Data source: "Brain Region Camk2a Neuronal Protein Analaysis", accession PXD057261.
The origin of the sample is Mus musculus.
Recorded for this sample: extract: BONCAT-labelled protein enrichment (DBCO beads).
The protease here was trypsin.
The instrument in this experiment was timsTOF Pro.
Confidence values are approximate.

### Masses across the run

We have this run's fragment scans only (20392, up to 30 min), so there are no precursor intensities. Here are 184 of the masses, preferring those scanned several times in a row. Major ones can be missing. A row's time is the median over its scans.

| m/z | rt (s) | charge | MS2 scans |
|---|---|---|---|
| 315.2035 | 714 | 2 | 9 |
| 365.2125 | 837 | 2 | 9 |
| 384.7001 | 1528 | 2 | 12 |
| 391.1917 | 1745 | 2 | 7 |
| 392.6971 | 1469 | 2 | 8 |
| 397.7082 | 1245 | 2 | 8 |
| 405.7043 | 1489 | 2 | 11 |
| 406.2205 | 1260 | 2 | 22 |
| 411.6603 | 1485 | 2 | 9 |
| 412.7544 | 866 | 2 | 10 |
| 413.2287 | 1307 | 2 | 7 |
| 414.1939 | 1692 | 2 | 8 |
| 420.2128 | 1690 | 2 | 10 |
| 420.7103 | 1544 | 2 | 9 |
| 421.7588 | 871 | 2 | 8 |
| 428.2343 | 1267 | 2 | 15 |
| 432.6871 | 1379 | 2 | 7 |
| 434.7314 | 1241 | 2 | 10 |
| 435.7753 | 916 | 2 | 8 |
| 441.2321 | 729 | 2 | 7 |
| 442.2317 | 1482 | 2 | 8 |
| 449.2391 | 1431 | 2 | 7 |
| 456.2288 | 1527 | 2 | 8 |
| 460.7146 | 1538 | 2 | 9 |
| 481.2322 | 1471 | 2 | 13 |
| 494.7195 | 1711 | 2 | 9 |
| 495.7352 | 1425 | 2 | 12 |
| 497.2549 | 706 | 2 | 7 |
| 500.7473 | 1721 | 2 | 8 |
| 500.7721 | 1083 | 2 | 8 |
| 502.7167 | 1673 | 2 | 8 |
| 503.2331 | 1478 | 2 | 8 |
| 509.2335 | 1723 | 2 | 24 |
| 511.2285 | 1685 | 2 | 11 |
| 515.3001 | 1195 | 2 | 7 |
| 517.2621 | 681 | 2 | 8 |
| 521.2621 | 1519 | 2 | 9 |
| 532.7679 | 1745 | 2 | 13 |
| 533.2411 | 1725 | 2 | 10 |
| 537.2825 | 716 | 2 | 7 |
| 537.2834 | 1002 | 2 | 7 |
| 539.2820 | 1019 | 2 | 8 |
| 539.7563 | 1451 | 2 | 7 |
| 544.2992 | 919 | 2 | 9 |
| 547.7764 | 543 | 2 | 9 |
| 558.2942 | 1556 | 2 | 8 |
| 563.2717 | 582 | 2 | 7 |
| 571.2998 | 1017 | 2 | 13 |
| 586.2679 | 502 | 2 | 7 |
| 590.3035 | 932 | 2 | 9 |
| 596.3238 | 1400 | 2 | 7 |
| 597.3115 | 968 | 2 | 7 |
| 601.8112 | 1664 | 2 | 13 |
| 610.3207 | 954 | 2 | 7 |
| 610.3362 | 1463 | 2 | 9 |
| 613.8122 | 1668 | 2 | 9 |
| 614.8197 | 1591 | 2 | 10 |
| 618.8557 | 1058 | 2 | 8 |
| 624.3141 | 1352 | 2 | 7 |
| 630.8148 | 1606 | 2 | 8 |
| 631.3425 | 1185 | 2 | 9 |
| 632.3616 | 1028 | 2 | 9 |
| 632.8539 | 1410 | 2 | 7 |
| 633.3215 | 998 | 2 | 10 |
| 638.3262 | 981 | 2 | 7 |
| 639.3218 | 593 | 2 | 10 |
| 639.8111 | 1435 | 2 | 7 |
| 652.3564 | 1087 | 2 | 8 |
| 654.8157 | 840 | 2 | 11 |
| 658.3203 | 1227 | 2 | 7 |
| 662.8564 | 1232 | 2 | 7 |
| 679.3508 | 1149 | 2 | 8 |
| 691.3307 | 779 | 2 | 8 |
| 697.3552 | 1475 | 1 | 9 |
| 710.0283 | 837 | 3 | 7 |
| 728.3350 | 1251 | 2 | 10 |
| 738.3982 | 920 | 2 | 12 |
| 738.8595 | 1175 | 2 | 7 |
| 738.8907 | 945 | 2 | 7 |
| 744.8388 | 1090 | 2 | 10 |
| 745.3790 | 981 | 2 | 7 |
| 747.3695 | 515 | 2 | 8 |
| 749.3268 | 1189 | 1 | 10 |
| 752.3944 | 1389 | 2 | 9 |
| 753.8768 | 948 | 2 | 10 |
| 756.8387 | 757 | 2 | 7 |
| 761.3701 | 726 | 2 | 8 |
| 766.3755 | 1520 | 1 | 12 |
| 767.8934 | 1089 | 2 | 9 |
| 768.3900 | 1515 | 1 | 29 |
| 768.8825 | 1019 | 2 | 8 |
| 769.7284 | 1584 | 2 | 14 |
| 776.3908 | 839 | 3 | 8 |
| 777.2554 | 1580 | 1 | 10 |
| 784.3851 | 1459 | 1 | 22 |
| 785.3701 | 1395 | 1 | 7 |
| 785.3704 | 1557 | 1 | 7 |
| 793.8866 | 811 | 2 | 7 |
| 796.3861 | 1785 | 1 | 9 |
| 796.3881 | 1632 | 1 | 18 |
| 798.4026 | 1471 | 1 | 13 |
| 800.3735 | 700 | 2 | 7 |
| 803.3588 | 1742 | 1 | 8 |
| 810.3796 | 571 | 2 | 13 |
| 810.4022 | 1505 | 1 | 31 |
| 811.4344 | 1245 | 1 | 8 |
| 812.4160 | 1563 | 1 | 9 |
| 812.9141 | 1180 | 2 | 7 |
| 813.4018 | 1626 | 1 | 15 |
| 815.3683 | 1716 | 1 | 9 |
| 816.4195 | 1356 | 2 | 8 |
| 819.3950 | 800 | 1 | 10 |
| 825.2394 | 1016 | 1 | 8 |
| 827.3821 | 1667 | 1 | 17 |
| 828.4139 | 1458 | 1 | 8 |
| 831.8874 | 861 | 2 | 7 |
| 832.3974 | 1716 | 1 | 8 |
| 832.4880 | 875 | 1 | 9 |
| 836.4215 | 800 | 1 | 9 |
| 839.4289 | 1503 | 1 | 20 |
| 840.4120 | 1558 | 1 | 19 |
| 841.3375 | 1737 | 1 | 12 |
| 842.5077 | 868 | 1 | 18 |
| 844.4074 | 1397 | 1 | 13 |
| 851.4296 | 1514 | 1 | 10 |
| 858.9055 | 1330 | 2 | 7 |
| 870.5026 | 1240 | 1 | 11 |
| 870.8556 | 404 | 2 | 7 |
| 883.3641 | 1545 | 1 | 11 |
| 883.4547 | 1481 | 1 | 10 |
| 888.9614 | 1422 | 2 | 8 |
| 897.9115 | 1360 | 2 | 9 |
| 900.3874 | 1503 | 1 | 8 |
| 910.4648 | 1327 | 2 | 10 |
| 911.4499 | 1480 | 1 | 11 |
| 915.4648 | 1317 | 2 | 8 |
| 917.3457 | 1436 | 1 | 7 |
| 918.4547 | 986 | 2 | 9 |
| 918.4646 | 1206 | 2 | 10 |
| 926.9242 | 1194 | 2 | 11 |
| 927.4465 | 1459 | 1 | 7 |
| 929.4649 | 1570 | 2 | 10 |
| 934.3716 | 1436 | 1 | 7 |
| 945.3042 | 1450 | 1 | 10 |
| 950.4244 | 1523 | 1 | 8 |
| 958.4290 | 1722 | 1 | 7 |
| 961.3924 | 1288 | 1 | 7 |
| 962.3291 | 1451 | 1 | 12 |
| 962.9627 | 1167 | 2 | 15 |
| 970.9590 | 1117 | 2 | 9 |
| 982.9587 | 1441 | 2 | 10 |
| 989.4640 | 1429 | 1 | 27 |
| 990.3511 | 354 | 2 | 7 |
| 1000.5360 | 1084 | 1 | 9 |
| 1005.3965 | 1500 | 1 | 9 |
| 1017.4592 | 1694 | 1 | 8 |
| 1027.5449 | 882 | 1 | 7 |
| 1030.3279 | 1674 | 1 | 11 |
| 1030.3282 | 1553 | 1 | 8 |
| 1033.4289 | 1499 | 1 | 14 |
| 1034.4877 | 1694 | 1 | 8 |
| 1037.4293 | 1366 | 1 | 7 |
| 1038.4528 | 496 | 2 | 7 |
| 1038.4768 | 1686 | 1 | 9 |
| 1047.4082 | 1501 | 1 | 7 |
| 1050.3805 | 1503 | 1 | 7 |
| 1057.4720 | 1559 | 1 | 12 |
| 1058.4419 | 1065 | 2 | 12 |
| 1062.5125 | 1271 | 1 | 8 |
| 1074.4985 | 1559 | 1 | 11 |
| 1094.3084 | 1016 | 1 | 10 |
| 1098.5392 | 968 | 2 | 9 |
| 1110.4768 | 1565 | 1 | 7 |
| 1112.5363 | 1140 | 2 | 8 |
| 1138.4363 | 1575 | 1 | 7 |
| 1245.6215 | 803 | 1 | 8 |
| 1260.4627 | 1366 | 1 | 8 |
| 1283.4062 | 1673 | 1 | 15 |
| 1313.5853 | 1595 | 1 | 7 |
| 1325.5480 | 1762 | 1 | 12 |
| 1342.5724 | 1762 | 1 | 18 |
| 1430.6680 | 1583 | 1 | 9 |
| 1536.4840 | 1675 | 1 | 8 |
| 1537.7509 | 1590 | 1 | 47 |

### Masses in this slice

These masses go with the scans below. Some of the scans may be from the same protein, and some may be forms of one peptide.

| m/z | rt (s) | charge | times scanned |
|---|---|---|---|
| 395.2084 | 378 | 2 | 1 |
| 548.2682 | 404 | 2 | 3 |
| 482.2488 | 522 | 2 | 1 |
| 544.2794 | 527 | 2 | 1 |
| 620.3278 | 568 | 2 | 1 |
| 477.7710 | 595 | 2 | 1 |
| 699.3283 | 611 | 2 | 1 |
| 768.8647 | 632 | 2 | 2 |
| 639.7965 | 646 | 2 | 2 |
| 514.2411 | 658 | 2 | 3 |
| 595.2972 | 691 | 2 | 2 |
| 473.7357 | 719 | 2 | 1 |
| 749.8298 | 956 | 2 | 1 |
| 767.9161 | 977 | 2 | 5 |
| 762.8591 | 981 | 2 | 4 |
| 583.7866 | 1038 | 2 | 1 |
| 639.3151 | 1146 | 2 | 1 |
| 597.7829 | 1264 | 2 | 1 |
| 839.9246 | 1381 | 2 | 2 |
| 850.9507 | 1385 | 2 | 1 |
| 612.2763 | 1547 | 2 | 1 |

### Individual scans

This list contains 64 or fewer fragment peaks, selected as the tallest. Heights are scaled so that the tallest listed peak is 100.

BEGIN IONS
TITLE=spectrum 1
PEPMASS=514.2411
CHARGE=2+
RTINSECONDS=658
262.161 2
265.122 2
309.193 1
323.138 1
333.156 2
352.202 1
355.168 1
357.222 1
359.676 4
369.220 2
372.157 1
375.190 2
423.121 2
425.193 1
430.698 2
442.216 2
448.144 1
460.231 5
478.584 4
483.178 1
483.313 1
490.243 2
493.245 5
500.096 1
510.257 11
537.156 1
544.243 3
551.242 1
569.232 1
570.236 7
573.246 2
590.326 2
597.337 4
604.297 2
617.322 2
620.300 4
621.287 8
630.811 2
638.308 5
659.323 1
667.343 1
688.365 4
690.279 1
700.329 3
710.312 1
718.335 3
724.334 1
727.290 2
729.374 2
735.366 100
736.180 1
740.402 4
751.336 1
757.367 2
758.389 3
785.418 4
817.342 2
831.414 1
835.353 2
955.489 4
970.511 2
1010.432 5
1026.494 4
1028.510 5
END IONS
Ions assigned:
m/z 735.366: y6
m/z 510.257: y4
m/z 621.287: y5-NH3
m/z 638.308: y5
m/z 620.300: y5-H2O
m/z 359.676: y6-NH3^2
m/z 718.335: y6-NH3
m/z 265.122: a2
m/z 372.157: b3-H2O
Peptide candidates:
1) EYPQSFEK, 0.90
Source protein: SH3 and multiple ankyrin repeat domains protein 1 (Shank1, D3YZU1)

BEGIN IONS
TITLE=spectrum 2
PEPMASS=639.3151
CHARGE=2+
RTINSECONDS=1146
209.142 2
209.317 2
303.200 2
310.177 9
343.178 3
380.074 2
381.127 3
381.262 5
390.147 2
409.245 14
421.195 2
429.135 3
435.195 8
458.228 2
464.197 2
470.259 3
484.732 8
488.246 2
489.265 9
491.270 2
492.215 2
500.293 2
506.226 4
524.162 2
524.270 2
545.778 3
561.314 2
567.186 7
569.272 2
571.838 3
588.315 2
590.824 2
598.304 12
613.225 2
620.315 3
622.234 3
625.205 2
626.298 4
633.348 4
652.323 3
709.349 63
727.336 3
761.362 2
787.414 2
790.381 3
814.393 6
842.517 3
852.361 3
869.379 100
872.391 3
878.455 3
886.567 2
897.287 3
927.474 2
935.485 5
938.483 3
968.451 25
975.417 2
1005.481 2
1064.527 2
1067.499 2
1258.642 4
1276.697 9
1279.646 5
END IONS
Ions assigned:
m/z 869.379: y8
m/z 709.349: y7
m/z 968.451: y9
m/z 409.245: b4
m/z 598.304: a6
m/z 489.265: y5
m/z 310.177: b3
m/z 484.732: y9^2
m/z 435.195: y8^2
m/z 626.298: b6
m/z 852.361: y8-NH3
m/z 652.323: y6
m/z 303.200: y3
m/z 975.417: b9
m/z 1067.499: y10
m/z 569.272: b5
Peptide candidates:
1) [Gln->pyro-Glu]-QVVVC[Carbamidomethyl]GYGEVGK, 0.99
Source protein: S-adenosylhomocysteine hydrolase-like protein 1 (Ahcyl1, Q80SW1) (or a close relative)

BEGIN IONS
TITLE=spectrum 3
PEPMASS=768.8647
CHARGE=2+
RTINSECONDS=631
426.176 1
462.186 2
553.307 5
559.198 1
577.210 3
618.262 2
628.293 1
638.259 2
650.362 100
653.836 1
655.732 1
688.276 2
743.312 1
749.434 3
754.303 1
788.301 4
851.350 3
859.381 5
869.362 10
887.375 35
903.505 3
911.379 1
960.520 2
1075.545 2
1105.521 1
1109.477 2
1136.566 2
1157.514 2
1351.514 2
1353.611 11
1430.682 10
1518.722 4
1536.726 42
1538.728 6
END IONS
Ions assigned:
m/z 650.362: y6
m/z 1536.726: precursor
m/z 887.375: b10
m/z 869.362: b10-H2O
m/z 553.307: y5
m/z 859.381: a10
m/z 788.301: b9
m/z 903.505: y9
m/z 749.434: y7
m/z 577.210: b6
m/z 1075.545: y11
m/z 462.186: b5
m/z 960.520: y10
m/z 559.198: b6-H2O
Peptide candidates:
1) GSSTEDGPGVPPPSPR, 0.90
Source protein: SH3 and multiple ankyrin repeat domains protein 1 (Shank1, D3YZU1)

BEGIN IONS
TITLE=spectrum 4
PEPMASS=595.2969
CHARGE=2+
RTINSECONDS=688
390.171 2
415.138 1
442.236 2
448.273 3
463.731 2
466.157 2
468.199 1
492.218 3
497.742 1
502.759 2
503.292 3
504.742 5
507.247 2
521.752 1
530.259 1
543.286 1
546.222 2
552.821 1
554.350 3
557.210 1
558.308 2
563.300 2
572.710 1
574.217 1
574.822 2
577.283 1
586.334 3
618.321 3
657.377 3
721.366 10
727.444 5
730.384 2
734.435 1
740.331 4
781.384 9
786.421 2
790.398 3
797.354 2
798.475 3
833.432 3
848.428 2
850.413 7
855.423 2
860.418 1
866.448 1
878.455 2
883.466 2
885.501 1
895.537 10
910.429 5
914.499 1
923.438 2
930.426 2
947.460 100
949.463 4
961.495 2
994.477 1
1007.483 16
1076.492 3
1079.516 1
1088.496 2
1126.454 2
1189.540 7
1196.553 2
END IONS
Ions assigned:
m/z 947.460: y8
m/z 721.366: y6
m/z 850.413: y7
m/z 910.429: b8-H2O
m/z 586.334: y5-CH4SO
m/z 503.292: y4
m/z 1076.492: y9
m/z 883.466: y8-CH4SO
m/z 930.426: y8-NH3
m/z 563.300: precursor-CH4SO^2
Peptide candidates:
1) IEPEAM[Oxidation]LQSR, 0.99
Source protein: Band 4.1-like protein 1 (Epb41l1, Q9Z2H5)

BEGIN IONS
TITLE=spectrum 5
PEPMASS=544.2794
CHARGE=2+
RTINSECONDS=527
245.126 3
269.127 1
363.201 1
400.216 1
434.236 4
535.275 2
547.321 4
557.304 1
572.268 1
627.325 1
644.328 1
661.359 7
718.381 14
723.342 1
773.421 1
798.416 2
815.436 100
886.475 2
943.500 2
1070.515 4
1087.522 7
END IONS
Ions assigned:
m/z 815.436: y8
m/z 718.381: y7
m/z 661.359: y6
m/z 547.321: y5
m/z 434.236: y4
m/z 943.500: y10
m/z 798.416: y8-NH3
m/z 886.475: y9
m/z 535.275: precursor-H2O^2
m/z 363.201: y3
m/z 269.127: internal PGN
m/z 644.328: y6-NH3
Peptide candidates:
1) GSGAPGNLASTR, 0.99
Source protein: SH3 and multiple ankyrin repeat domains protein 1 (Shank1, D3YZU1)

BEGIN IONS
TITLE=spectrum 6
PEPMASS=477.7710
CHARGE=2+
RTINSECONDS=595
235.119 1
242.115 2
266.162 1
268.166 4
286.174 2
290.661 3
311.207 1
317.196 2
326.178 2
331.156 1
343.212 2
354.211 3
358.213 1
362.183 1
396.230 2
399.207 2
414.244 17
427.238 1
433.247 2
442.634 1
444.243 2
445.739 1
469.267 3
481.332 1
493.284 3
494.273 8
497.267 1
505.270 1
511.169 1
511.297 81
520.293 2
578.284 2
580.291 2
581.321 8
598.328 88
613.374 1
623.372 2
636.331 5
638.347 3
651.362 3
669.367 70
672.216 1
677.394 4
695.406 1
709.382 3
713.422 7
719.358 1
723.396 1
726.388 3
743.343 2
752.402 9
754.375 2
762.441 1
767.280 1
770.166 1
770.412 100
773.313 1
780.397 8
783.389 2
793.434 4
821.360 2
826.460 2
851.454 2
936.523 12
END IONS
Ions assigned:
m/z 770.412: y8
m/z 598.328: y6
m/z 511.297: y5
m/z 669.367: y7
m/z 414.244: y4
m/z 752.402: y8-H2O
m/z 494.273: y5-NH3
m/z 268.166: b3-H2O
m/z 709.382: b8
m/z 290.661: y6-H2O^2
m/z 638.347: b7
m/z 444.243: b5
m/z 326.178: y7-H2O^2
m/z 433.247: y9-H2O^2
m/z 286.174: b3
Peptide candidates:
1) ALTASPPAAR, 0.99
Source protein: SH3 and multiple ankyrin repeat domains protein 1 (Shank1, D3YZU1)

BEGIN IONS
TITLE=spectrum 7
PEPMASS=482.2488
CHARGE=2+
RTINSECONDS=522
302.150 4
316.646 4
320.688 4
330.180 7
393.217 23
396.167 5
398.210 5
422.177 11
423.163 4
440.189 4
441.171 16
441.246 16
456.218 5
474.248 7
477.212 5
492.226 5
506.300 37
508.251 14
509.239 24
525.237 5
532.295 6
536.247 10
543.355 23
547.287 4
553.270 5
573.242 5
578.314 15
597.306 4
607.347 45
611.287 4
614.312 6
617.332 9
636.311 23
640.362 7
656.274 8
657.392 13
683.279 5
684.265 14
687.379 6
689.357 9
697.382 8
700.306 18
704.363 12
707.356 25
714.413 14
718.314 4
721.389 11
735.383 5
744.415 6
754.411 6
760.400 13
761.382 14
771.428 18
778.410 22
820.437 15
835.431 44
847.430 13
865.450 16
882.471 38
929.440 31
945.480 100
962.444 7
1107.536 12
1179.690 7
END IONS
Ions assigned:
m/z 607.347: y5
m/z 835.431: y8
m/z 506.300: y4
m/z 393.217: y3
m/z 778.410: y7
m/z 700.306: b7-H2O
m/z 771.428: y8-CH4SO
m/z 441.171: b5-NH3
m/z 714.413: y7-CH4SO
m/z 761.382: y7-NH3
m/z 760.400: y7-H2O
m/z 657.392: y6-CH4SO
m/z 704.363: y6-NH3
m/z 721.389: y6
m/z 553.270: b6-H2O
m/z 440.189: b5-H2O
m/z 718.314: b7
Peptide candidates:
1) QGGNTLM[Oxidation]VK, 0.99
Source protein: SH3 and multiple ankyrin repeat domains protein 1 (Shank1, D3YZU1)

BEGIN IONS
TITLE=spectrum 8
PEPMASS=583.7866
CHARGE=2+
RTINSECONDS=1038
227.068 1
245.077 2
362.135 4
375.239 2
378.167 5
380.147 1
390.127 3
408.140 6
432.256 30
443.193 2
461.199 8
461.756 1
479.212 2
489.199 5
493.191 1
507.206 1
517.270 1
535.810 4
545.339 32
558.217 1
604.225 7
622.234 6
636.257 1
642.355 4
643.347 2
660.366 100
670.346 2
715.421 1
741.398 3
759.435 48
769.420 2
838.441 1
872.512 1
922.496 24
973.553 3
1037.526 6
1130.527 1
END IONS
Ions assigned:
m/z 660.366: y6
m/z 759.435: y7
m/z 545.339: y5
m/z 432.256: y4
m/z 922.496: y8
m/z 604.225: b5-H2O
m/z 408.140: b3
m/z 1037.526: y9
m/z 622.234: b5
m/z 489.199: b4-H2O
m/z 378.167: internal DYV
m/z 642.355: y6-H2O
m/z 390.127: b3-H2O
m/z 479.212: a4
m/z 375.239: y3
m/z 245.077: b2
m/z 643.347: y6-NH3
m/z 507.206: b4
m/z 493.191: internal DYVD
m/z 380.147: a3
m/z 227.068: b2-H2O
m/z 461.756: y8^2
Peptide candidates:
1) EDYVDLGVTR, 0.99
Source protein: SH3 and multiple ankyrin repeat domains protein 1 (Shank1, D3YZU1)

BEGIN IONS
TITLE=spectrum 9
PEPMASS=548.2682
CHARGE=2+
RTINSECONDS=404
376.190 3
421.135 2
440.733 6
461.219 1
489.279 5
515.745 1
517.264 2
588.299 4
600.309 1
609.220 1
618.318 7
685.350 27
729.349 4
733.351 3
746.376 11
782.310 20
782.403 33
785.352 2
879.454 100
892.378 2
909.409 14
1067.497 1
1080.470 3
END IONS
Ions assigned:
m/z 879.454: y9
m/z 782.403: y8
m/z 685.350: y7
m/z 588.299: y6
m/z 733.351: b8
m/z 517.264: y5
Peptide candidates:
1) SEPPPAGPSEK, 0.99
Source protein: SH3 and multiple ankyrin repeat domains protein 1 (Shank1, D3YZU1)

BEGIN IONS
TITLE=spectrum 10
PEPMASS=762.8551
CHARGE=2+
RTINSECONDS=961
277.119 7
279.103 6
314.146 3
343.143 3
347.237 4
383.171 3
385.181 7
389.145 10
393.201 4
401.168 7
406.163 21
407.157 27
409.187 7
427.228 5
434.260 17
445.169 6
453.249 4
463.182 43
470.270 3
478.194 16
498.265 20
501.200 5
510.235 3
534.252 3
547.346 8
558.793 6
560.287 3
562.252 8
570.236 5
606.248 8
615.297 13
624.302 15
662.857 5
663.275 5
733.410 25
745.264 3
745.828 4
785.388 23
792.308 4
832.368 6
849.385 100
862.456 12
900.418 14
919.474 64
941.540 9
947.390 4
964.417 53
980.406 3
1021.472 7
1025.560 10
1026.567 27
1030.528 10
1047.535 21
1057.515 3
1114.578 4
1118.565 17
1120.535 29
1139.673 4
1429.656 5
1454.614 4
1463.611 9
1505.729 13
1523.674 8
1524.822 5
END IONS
Ions assigned:
m/z 919.474: y9
m/z 407.157: b3
m/z 733.410: y7
m/z 1047.535: y10
m/z 434.260: y4
m/z 1118.565: y11
m/z 478.194: b4
m/z 862.456: y8
m/z 389.145: b3-H2O
m/z 606.248: b5
m/z 547.346: y5
m/z 385.181: internal QAQG
m/z 663.275: b6
m/z 792.308: b7
Peptide candidates:
1) [Formyl]-SYQAQGEGEISLSK, 0.80
2) S[Formyl]YQAQGEGEISLSK, 0.05
3) another sequence or form, 0.15
Source protein: SH3 and multiple ankyrin repeat domains protein 1 (Shank1, D3YZU1)

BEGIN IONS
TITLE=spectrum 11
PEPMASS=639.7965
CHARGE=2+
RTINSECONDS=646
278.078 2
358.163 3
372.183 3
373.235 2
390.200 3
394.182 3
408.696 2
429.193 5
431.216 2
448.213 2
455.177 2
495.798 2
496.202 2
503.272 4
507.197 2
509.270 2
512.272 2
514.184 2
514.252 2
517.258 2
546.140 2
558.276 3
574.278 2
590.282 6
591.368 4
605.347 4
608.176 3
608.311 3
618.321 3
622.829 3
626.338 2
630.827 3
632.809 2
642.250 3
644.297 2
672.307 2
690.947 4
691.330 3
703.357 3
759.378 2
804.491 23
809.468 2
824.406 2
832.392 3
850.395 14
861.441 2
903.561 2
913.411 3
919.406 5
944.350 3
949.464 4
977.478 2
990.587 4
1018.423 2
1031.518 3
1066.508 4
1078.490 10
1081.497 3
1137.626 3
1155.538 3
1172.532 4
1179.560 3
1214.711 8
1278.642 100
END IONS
Ions assigned:
m/z 850.395: y7
m/z 1078.490: y9
m/z 590.282: y5
m/z 429.193: b4
m/z 949.464: y8
m/z 703.357: y6
m/z 832.392: y7-H2O
m/z 390.200: y3
m/z 372.183: y3-H2O
m/z 1018.423: b9
Peptide candidates:
1) AEEVM[Oxidation]LAEENK, 0.99
Source protein: Voltage-dependent R-type calcium channel subunit alpha-1E (Cacna1e, Q61290)

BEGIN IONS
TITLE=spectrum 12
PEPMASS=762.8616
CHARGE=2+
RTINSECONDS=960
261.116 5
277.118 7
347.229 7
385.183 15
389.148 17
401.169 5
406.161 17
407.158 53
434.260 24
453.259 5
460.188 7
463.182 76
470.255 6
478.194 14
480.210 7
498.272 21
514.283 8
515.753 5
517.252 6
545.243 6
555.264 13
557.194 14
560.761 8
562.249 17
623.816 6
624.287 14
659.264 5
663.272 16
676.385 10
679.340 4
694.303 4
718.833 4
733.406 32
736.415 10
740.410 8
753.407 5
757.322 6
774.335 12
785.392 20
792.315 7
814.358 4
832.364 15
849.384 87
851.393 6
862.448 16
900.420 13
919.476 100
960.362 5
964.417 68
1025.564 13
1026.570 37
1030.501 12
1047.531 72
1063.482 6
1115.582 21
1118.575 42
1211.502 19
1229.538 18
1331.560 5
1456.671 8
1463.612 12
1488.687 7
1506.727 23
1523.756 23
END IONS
Ions assigned:
m/z 919.476: y9
m/z 1047.531: y10
m/z 407.158: b3
m/z 1118.575: y11
m/z 733.406: y7
m/z 434.260: y4
m/z 389.148: b3-H2O
m/z 862.448: y8
m/z 663.272: b6
m/z 385.183: internal QAQG
m/z 478.194: b4
m/z 1030.501: y10-NH3
m/z 676.385: y6
m/z 347.229: y3
m/z 792.315: b7
m/z 460.188: b4-H2O
m/z 623.816: y12^2
m/z 960.362: b9-H2O
m/z 515.753: y10-NH3^2
Peptide candidates:
1) [Formyl]-SYQAQGEGEISLSK, 0.75
2) S[Formyl]YQAQGEGEISLSK, 0.10
3) another sequence or form, 0.15
Source protein: SH3 and multiple ankyrin repeat domains protein 1 (Shank1, D3YZU1)

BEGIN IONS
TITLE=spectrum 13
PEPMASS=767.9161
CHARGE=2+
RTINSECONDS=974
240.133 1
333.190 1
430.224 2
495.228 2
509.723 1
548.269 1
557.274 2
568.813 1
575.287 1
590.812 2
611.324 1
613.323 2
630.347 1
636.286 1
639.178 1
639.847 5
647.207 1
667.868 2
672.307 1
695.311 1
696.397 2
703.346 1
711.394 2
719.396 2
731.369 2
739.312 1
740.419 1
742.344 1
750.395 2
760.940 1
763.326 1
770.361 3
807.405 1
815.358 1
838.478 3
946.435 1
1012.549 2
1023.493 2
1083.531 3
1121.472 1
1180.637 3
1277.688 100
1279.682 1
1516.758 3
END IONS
Ions assigned:
m/z 1277.688: y13
m/z 838.478: y8
m/z 1180.637: y12
m/z 1012.549: y10
m/z 590.812: y12^2
m/z 630.347: y13-H2O^2
m/z 240.133: b3-H2O
Peptide candidates:
1) GSLPPASSPTSPALPR, 0.90
Source protein: SH3 and multiple ankyrin repeat domains protein 1 (Shank1, D3YZU1)

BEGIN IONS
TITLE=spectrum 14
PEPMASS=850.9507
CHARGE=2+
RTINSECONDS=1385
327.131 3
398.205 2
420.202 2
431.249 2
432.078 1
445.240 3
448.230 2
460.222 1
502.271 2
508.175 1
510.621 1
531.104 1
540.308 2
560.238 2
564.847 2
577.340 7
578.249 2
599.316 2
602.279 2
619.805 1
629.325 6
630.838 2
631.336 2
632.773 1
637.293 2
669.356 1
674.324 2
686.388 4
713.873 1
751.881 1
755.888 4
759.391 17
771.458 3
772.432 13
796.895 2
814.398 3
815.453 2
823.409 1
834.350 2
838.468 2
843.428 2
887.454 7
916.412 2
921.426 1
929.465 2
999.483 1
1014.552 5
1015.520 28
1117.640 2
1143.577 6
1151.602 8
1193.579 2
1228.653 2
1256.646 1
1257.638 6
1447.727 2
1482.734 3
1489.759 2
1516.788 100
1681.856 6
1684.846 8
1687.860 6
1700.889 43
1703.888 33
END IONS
Ions assigned:
m/z 1516.788: y14
m/z 1700.889: precursor
m/z 1015.520: y10
m/z 772.432: y8
m/z 887.454: y9
m/z 1143.577: y11
m/z 686.388: b6
m/z 445.240: b4
m/z 929.465: b8
m/z 540.308: b5-H2O
m/z 1256.646: y12
m/z 669.356: b6-NH3
Peptide candidates:
1) ALPYLQQDPVSGLSGR, 0.90
Source protein: Voltage-dependent R-type calcium channel subunit alpha-1E (Cacna1e, Q61290)

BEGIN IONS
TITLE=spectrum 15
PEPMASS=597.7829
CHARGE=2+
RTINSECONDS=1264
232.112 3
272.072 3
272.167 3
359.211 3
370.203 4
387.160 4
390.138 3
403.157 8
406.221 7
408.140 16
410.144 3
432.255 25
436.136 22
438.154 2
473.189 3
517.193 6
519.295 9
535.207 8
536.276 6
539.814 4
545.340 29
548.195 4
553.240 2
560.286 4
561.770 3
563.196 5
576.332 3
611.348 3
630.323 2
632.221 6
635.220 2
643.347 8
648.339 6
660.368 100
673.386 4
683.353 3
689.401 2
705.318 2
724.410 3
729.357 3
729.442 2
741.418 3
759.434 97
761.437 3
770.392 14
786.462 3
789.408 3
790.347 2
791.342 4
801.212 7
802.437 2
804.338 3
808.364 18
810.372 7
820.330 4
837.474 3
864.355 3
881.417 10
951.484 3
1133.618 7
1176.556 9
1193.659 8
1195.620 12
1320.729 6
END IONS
Compared with scan 8, the neutral mass is about 27.99 Da heavier. The peaks in common include that scan's y4, y5, y6 and y7. Moved by the same mass: that scan's b3 to 436.136, b4 to 535.207.
Ions assigned:
m/z 660.368: y6
m/z 759.434: y7
m/z 545.340: y5
m/z 432.255: y4
m/z 436.136: b3
m/z 408.140: a3
m/z 643.347: y6-NH3
m/z 535.207: b4
m/z 632.221: b5-H2O
m/z 517.193: b4-H2O
m/z 820.330: b7
m/z 741.418: y7-H2O
Peptide candidates:
1) [Formyl]-EDYVDLGVTR, 0.80
2) another sequence or form, 0.20
Source protein: SH3 and multiple ankyrin repeat domains protein 1 (Shank1, D3YZU1), if the peptide is right

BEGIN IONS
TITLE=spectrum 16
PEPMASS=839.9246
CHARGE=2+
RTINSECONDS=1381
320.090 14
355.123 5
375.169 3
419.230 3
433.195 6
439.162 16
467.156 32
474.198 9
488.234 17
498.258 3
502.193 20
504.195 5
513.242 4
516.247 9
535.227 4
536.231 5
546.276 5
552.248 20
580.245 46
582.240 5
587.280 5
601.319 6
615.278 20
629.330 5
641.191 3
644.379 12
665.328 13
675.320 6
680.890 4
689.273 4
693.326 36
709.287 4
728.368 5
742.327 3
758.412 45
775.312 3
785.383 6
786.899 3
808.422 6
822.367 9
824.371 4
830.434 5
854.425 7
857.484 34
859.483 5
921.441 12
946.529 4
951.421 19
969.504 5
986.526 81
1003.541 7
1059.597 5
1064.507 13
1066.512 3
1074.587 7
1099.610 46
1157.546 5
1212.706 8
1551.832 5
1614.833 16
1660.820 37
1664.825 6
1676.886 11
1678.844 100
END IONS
Ions assigned:
m/z 1678.844: precursor
m/z 986.526: y9
m/z 580.245: b5
m/z 1099.610: y10
m/z 758.412: y7
m/z 693.326: b6
m/z 857.484: y8
m/z 467.156: b4
m/z 552.248: a5
m/z 439.162: a4
m/z 320.090: b3
m/z 665.328: a6
m/z 644.379: y6
m/z 921.441: b8
m/z 822.367: b7
m/z 516.247: b5-CH4SO
m/z 1212.706: y11
m/z 675.320: b6-H2O
m/z 629.330: b6-CH4SO
m/z 969.504: y9-NH3
Peptide candidates:
1) M[Oxidation]GDFLIEVNGQNVVK, 0.99
Source protein: SH3 and multiple ankyrin repeat domains protein 1 (Shank1, D3YZU1)

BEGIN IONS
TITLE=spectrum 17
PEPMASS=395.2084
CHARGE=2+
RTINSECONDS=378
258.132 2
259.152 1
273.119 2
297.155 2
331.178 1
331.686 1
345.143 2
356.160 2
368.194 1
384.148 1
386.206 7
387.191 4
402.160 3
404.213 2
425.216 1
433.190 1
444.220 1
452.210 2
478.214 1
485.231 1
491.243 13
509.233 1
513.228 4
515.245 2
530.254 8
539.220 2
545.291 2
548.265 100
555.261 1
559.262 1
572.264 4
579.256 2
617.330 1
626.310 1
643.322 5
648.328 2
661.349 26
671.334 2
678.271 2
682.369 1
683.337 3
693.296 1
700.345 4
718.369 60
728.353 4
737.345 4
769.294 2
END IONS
Ions assigned:
m/z 548.265: y5
m/z 718.369: y7
m/z 661.349: y6
m/z 491.243: y4
m/z 530.254: y5-H2O
m/z 386.206: b5
m/z 402.160: internal GSQE
m/z 404.213: y3
m/z 273.119: internal GSQ
m/z 368.194: b5-H2O
m/z 331.178: y6^2
Peptide candidates:
1) AGLGSQEK, 0.99
Source protein: SH3 and multiple ankyrin repeat domains protein 1 (Shank1, D3YZU1)

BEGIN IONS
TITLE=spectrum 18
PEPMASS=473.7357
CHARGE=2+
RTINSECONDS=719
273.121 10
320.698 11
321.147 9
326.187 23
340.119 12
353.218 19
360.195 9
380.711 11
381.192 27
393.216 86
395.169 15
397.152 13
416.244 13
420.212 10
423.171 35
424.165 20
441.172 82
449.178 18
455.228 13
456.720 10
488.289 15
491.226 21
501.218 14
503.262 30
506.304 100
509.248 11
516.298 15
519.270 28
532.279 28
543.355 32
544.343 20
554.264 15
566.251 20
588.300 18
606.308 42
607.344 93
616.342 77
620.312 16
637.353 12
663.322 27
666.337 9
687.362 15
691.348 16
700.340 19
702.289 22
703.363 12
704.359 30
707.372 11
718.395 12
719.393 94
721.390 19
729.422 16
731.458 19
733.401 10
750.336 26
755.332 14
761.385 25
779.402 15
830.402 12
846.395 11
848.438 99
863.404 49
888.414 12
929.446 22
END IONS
Compared with scan 7, this peptide measures about 17.03 Da lighter. Shared peaks include that scan's y3, y4, y5 and y6.
Ions assigned:
m/z 506.304: y4
m/z 607.344: y5
m/z 393.216: y3
m/z 441.172: b5
m/z 704.359: y6-NH3
m/z 381.192: y7-NH3^2
m/z 761.385: y7-NH3
m/z 721.390: y6
m/z 488.289: y4-H2O
m/z 554.264: b6
m/z 340.119: b4
m/z 380.711: y7-H2O^2
m/z 273.121: internal GNT
m/z 360.195: internal LM[Oxidation]V
Peptide candidates:
1) [Gln->pyro-Glu]-QGGNTLM[Oxidation]VK, 0.95
Source protein: SH3 and multiple ankyrin repeat domains protein 1 (Shank1, D3YZU1)

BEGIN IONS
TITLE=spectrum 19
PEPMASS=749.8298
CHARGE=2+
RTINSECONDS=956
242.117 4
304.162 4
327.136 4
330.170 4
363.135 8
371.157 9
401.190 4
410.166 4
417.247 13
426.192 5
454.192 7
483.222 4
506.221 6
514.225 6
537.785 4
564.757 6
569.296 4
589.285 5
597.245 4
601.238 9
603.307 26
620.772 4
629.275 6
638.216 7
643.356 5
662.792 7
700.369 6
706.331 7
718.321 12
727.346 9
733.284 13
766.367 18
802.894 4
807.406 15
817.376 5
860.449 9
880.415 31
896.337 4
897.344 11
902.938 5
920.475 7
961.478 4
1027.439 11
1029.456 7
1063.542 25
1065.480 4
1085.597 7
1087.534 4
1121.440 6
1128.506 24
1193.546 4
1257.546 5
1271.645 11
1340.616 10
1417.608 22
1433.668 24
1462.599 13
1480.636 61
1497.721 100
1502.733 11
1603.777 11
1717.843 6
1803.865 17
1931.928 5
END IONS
Ions assigned:
m/z 880.415: y7
m/z 603.307: y5
m/z 1128.506: y9
m/z 766.367: y6
m/z 417.247: y3
m/z 733.284: b6
m/z 1027.439: y8
m/z 601.238: b5-H2O
m/z 371.157: b3
m/z 363.135: internal TM[Oxidation]N
m/z 454.192: b4-H2O
m/z 629.275: y10^2
m/z 514.225: y8^2
m/z 564.757: y9^2
m/z 1257.546: y10
m/z 896.337: b7
m/z 242.117: b2
m/z 620.772: y10-NH3^2
m/z 1193.546: y10-CH4SO
m/z 304.162: y2
Peptide candidates:
1) [Formyl]-NVETM[Oxidation]NYADIER, 0.85
2) another sequence or form, 0.15
Source protein: Dihydrolipoyllysine-residue succinyltransferase component of 2-oxoglutarate dehydrogenase complex, mitochondrial (Dlst, Q9D2G2)

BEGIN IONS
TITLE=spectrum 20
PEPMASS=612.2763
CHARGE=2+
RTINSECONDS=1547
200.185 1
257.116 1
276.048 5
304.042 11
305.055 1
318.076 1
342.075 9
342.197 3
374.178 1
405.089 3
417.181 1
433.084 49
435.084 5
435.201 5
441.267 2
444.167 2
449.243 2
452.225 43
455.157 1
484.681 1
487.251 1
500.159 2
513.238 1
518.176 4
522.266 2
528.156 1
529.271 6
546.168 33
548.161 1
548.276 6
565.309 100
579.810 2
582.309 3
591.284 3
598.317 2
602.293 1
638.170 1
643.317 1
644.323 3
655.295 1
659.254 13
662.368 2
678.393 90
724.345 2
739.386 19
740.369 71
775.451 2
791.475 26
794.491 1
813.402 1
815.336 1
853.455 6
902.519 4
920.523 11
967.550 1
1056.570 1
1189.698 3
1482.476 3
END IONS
Ions assigned:
m/z 565.309: y4
m/z 678.393: y5
m/z 433.084: b3
m/z 452.225: y3
m/z 546.168: b4
m/z 791.475: y6
m/z 659.254: b5
m/z 304.042: b2
m/z 920.523: y7
m/z 276.048: a2
m/z 435.201: y3-NH3
m/z 518.176: a4
m/z 405.089: a3
m/z 528.156: b4-H2O
Peptide candidates:
1) C[Pyro-carbamidomethyl]C[Carbamidomethyl]ELLLYNR, 0.90
Source protein: SH3 and multiple ankyrin repeat domains protein 1 (Shank1, D3YZU1)

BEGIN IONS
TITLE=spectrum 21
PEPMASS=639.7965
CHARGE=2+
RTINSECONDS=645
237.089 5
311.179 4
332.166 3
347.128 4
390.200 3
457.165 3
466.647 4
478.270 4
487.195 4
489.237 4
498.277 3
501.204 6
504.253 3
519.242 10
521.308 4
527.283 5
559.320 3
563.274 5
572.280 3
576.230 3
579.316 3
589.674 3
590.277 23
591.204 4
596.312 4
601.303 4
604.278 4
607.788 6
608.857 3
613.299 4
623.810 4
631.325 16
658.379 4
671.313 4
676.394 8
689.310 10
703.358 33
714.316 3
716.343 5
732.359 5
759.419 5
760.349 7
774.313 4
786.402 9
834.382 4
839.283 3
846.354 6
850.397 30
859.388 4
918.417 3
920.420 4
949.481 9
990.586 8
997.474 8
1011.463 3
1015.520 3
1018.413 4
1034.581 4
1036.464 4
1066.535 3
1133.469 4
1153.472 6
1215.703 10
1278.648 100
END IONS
The same precursor as scan 11 and at about the same time. The peaks in common include scan 11's y3, y5, y6, y7 and y8.
Ions assigned:
m/z 703.358: y6
m/z 850.397: y7
m/z 590.277: y5
m/z 689.310: b6
m/z 519.242: y4
m/z 949.481: y8
m/z 786.402: y7-CH4SO
m/z 760.349: b7
m/z 732.359: a7
m/z 671.313: b6-H2O
m/z 604.278: y10^2
m/z 489.237: internal EVM[Oxidation]L
m/z 390.200: y3
m/z 576.230: b5
m/z 572.280: y10-CH4SO^2
m/z 332.166: internal M[Oxidation]LA
Peptide candidates:
1) AEEVM[Oxidation]LAEENK, 0.99
Source protein: Voltage-dependent R-type calcium channel subunit alpha-1E (Cacna1e, Q61290)

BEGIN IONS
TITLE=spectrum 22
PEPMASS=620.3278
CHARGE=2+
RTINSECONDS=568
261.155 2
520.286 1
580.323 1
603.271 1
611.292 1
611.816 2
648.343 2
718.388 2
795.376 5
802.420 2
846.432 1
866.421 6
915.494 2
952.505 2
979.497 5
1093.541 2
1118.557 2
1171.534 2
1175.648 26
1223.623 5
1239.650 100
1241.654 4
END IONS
Ions assigned:
m/z 1239.650: precursor
m/z 866.421: b7
m/z 795.376: b6
m/z 979.497: b8
m/z 1093.541: b9
m/z 261.155: y2
m/z 648.343: b5
m/z 802.420: b7-CH4SO
m/z 611.816: precursor-NH3^2
m/z 520.286: b4
Peptide candidates:
1) RTVYQM[Oxidation]ALNK, 0.90
Source protein: SH3 and multiple ankyrin repeat domains protein 1 (Shank1, D3YZU1)

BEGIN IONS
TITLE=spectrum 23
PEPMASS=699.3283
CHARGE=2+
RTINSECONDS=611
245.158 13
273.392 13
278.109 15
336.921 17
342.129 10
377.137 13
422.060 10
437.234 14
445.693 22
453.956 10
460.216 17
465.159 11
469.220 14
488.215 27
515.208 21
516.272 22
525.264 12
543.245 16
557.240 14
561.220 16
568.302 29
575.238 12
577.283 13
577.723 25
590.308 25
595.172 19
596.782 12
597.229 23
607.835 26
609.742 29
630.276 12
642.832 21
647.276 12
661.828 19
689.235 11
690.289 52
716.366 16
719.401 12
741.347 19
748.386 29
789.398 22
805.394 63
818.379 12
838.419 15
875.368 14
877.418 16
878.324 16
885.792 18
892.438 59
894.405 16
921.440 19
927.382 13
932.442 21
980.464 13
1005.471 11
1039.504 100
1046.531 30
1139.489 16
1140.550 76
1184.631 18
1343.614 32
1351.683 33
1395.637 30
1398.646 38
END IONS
Ions assigned:
m/z 1039.504: y10
m/z 1140.550: y11
m/z 805.394: y8
m/z 892.438: y9
m/z 748.386: y7
m/z 488.215: b4-H2O
m/z 590.308: y5
m/z 575.238: b5-H2O
m/z 342.129: b3-NH3
Peptide candidates:
1) EQTFSGGTSQDIK, 0.98
Source protein: Thyroid hormone receptor-associated protein 3 (Thrap3, Q569Z6)

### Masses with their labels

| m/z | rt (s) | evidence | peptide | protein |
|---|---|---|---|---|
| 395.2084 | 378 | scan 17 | AGLGSQEK | Shank1 |
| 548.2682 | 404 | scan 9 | SEPPPAGPSEK | Shank1 |
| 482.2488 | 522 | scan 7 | QGGNTLM[Oxidation]VK | Shank1 |
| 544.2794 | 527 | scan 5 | GSGAPGNLASTR | Shank1 |
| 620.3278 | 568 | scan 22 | RTVYQM[Oxidation]ALNK | Shank1 |
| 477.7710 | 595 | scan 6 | ALTASPPAAR | Shank1 |
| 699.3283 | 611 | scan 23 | EQTFSGGTSQDIK | Thrap3 |
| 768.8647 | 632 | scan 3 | GSSTEDGPGVPPPSPR | Shank1 |
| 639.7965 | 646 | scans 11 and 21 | AEEVM[Oxidation]LAEENK | Cacna1e |
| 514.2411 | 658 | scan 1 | EYPQSFEK | Shank1 |
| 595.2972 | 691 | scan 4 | IEPEAM[Oxidation]LQSR | Epb41l1 |
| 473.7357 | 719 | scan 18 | [Gln->pyro-Glu]-QGGNTLM[Oxidation]VK | Shank1 |
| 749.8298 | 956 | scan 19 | [Formyl]-NVETM[Oxidation]NYADIER | Dlst |
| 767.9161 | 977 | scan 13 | GSLPPASSPTSPALPR | Shank1 |
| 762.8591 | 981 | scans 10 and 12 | [Formyl]-SYQAQGEGEISLSK (site uncertain) | Shank1 |
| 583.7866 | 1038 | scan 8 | EDYVDLGVTR | Shank1 |
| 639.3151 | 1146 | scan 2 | [Gln->pyro-Glu]-QVVVC[Carbamidomethyl]GYGEVGK | Ahcyl1 (or a close relative) |
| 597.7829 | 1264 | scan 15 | [Formyl]-EDYVDLGVTR (uncertain) | Shank1, if the peptide is right |
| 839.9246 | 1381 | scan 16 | M[Oxidation]GDFLIEVNGQNVVK | Shank1 |
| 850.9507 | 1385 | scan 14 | ALPYLQQDPVSGLSGR | Cacna1e |
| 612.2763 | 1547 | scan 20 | C[Pyro-carbamidomethyl]C[Carbamidomethyl]ELLLYNR | Shank1 |

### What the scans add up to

- Scans 1, 3, 5, 6, 7, 8, 9, 10, 12, 13, 16, 17, 18, 20 and 22: 13 peptides of SH3 and multiple ankyrin repeat domains protein 1 (Shank1, D3YZU1). These scans cover residues 44-55, 140-147, 296-304, 564-577, 718-732, 744-752, 820-829, 1131-1157, 1430-1447, 1515-1530 and 2141-2150 of its 2167 residues. Scan 15 may belong here too.
- Scans 11, 14 and 21: 2 peptides of Voltage-dependent R-type calcium channel subunit alpha-1E (Cacna1e, Q61290). These scans cover residues 391-401 and 1920-1935 of its 2272 residues.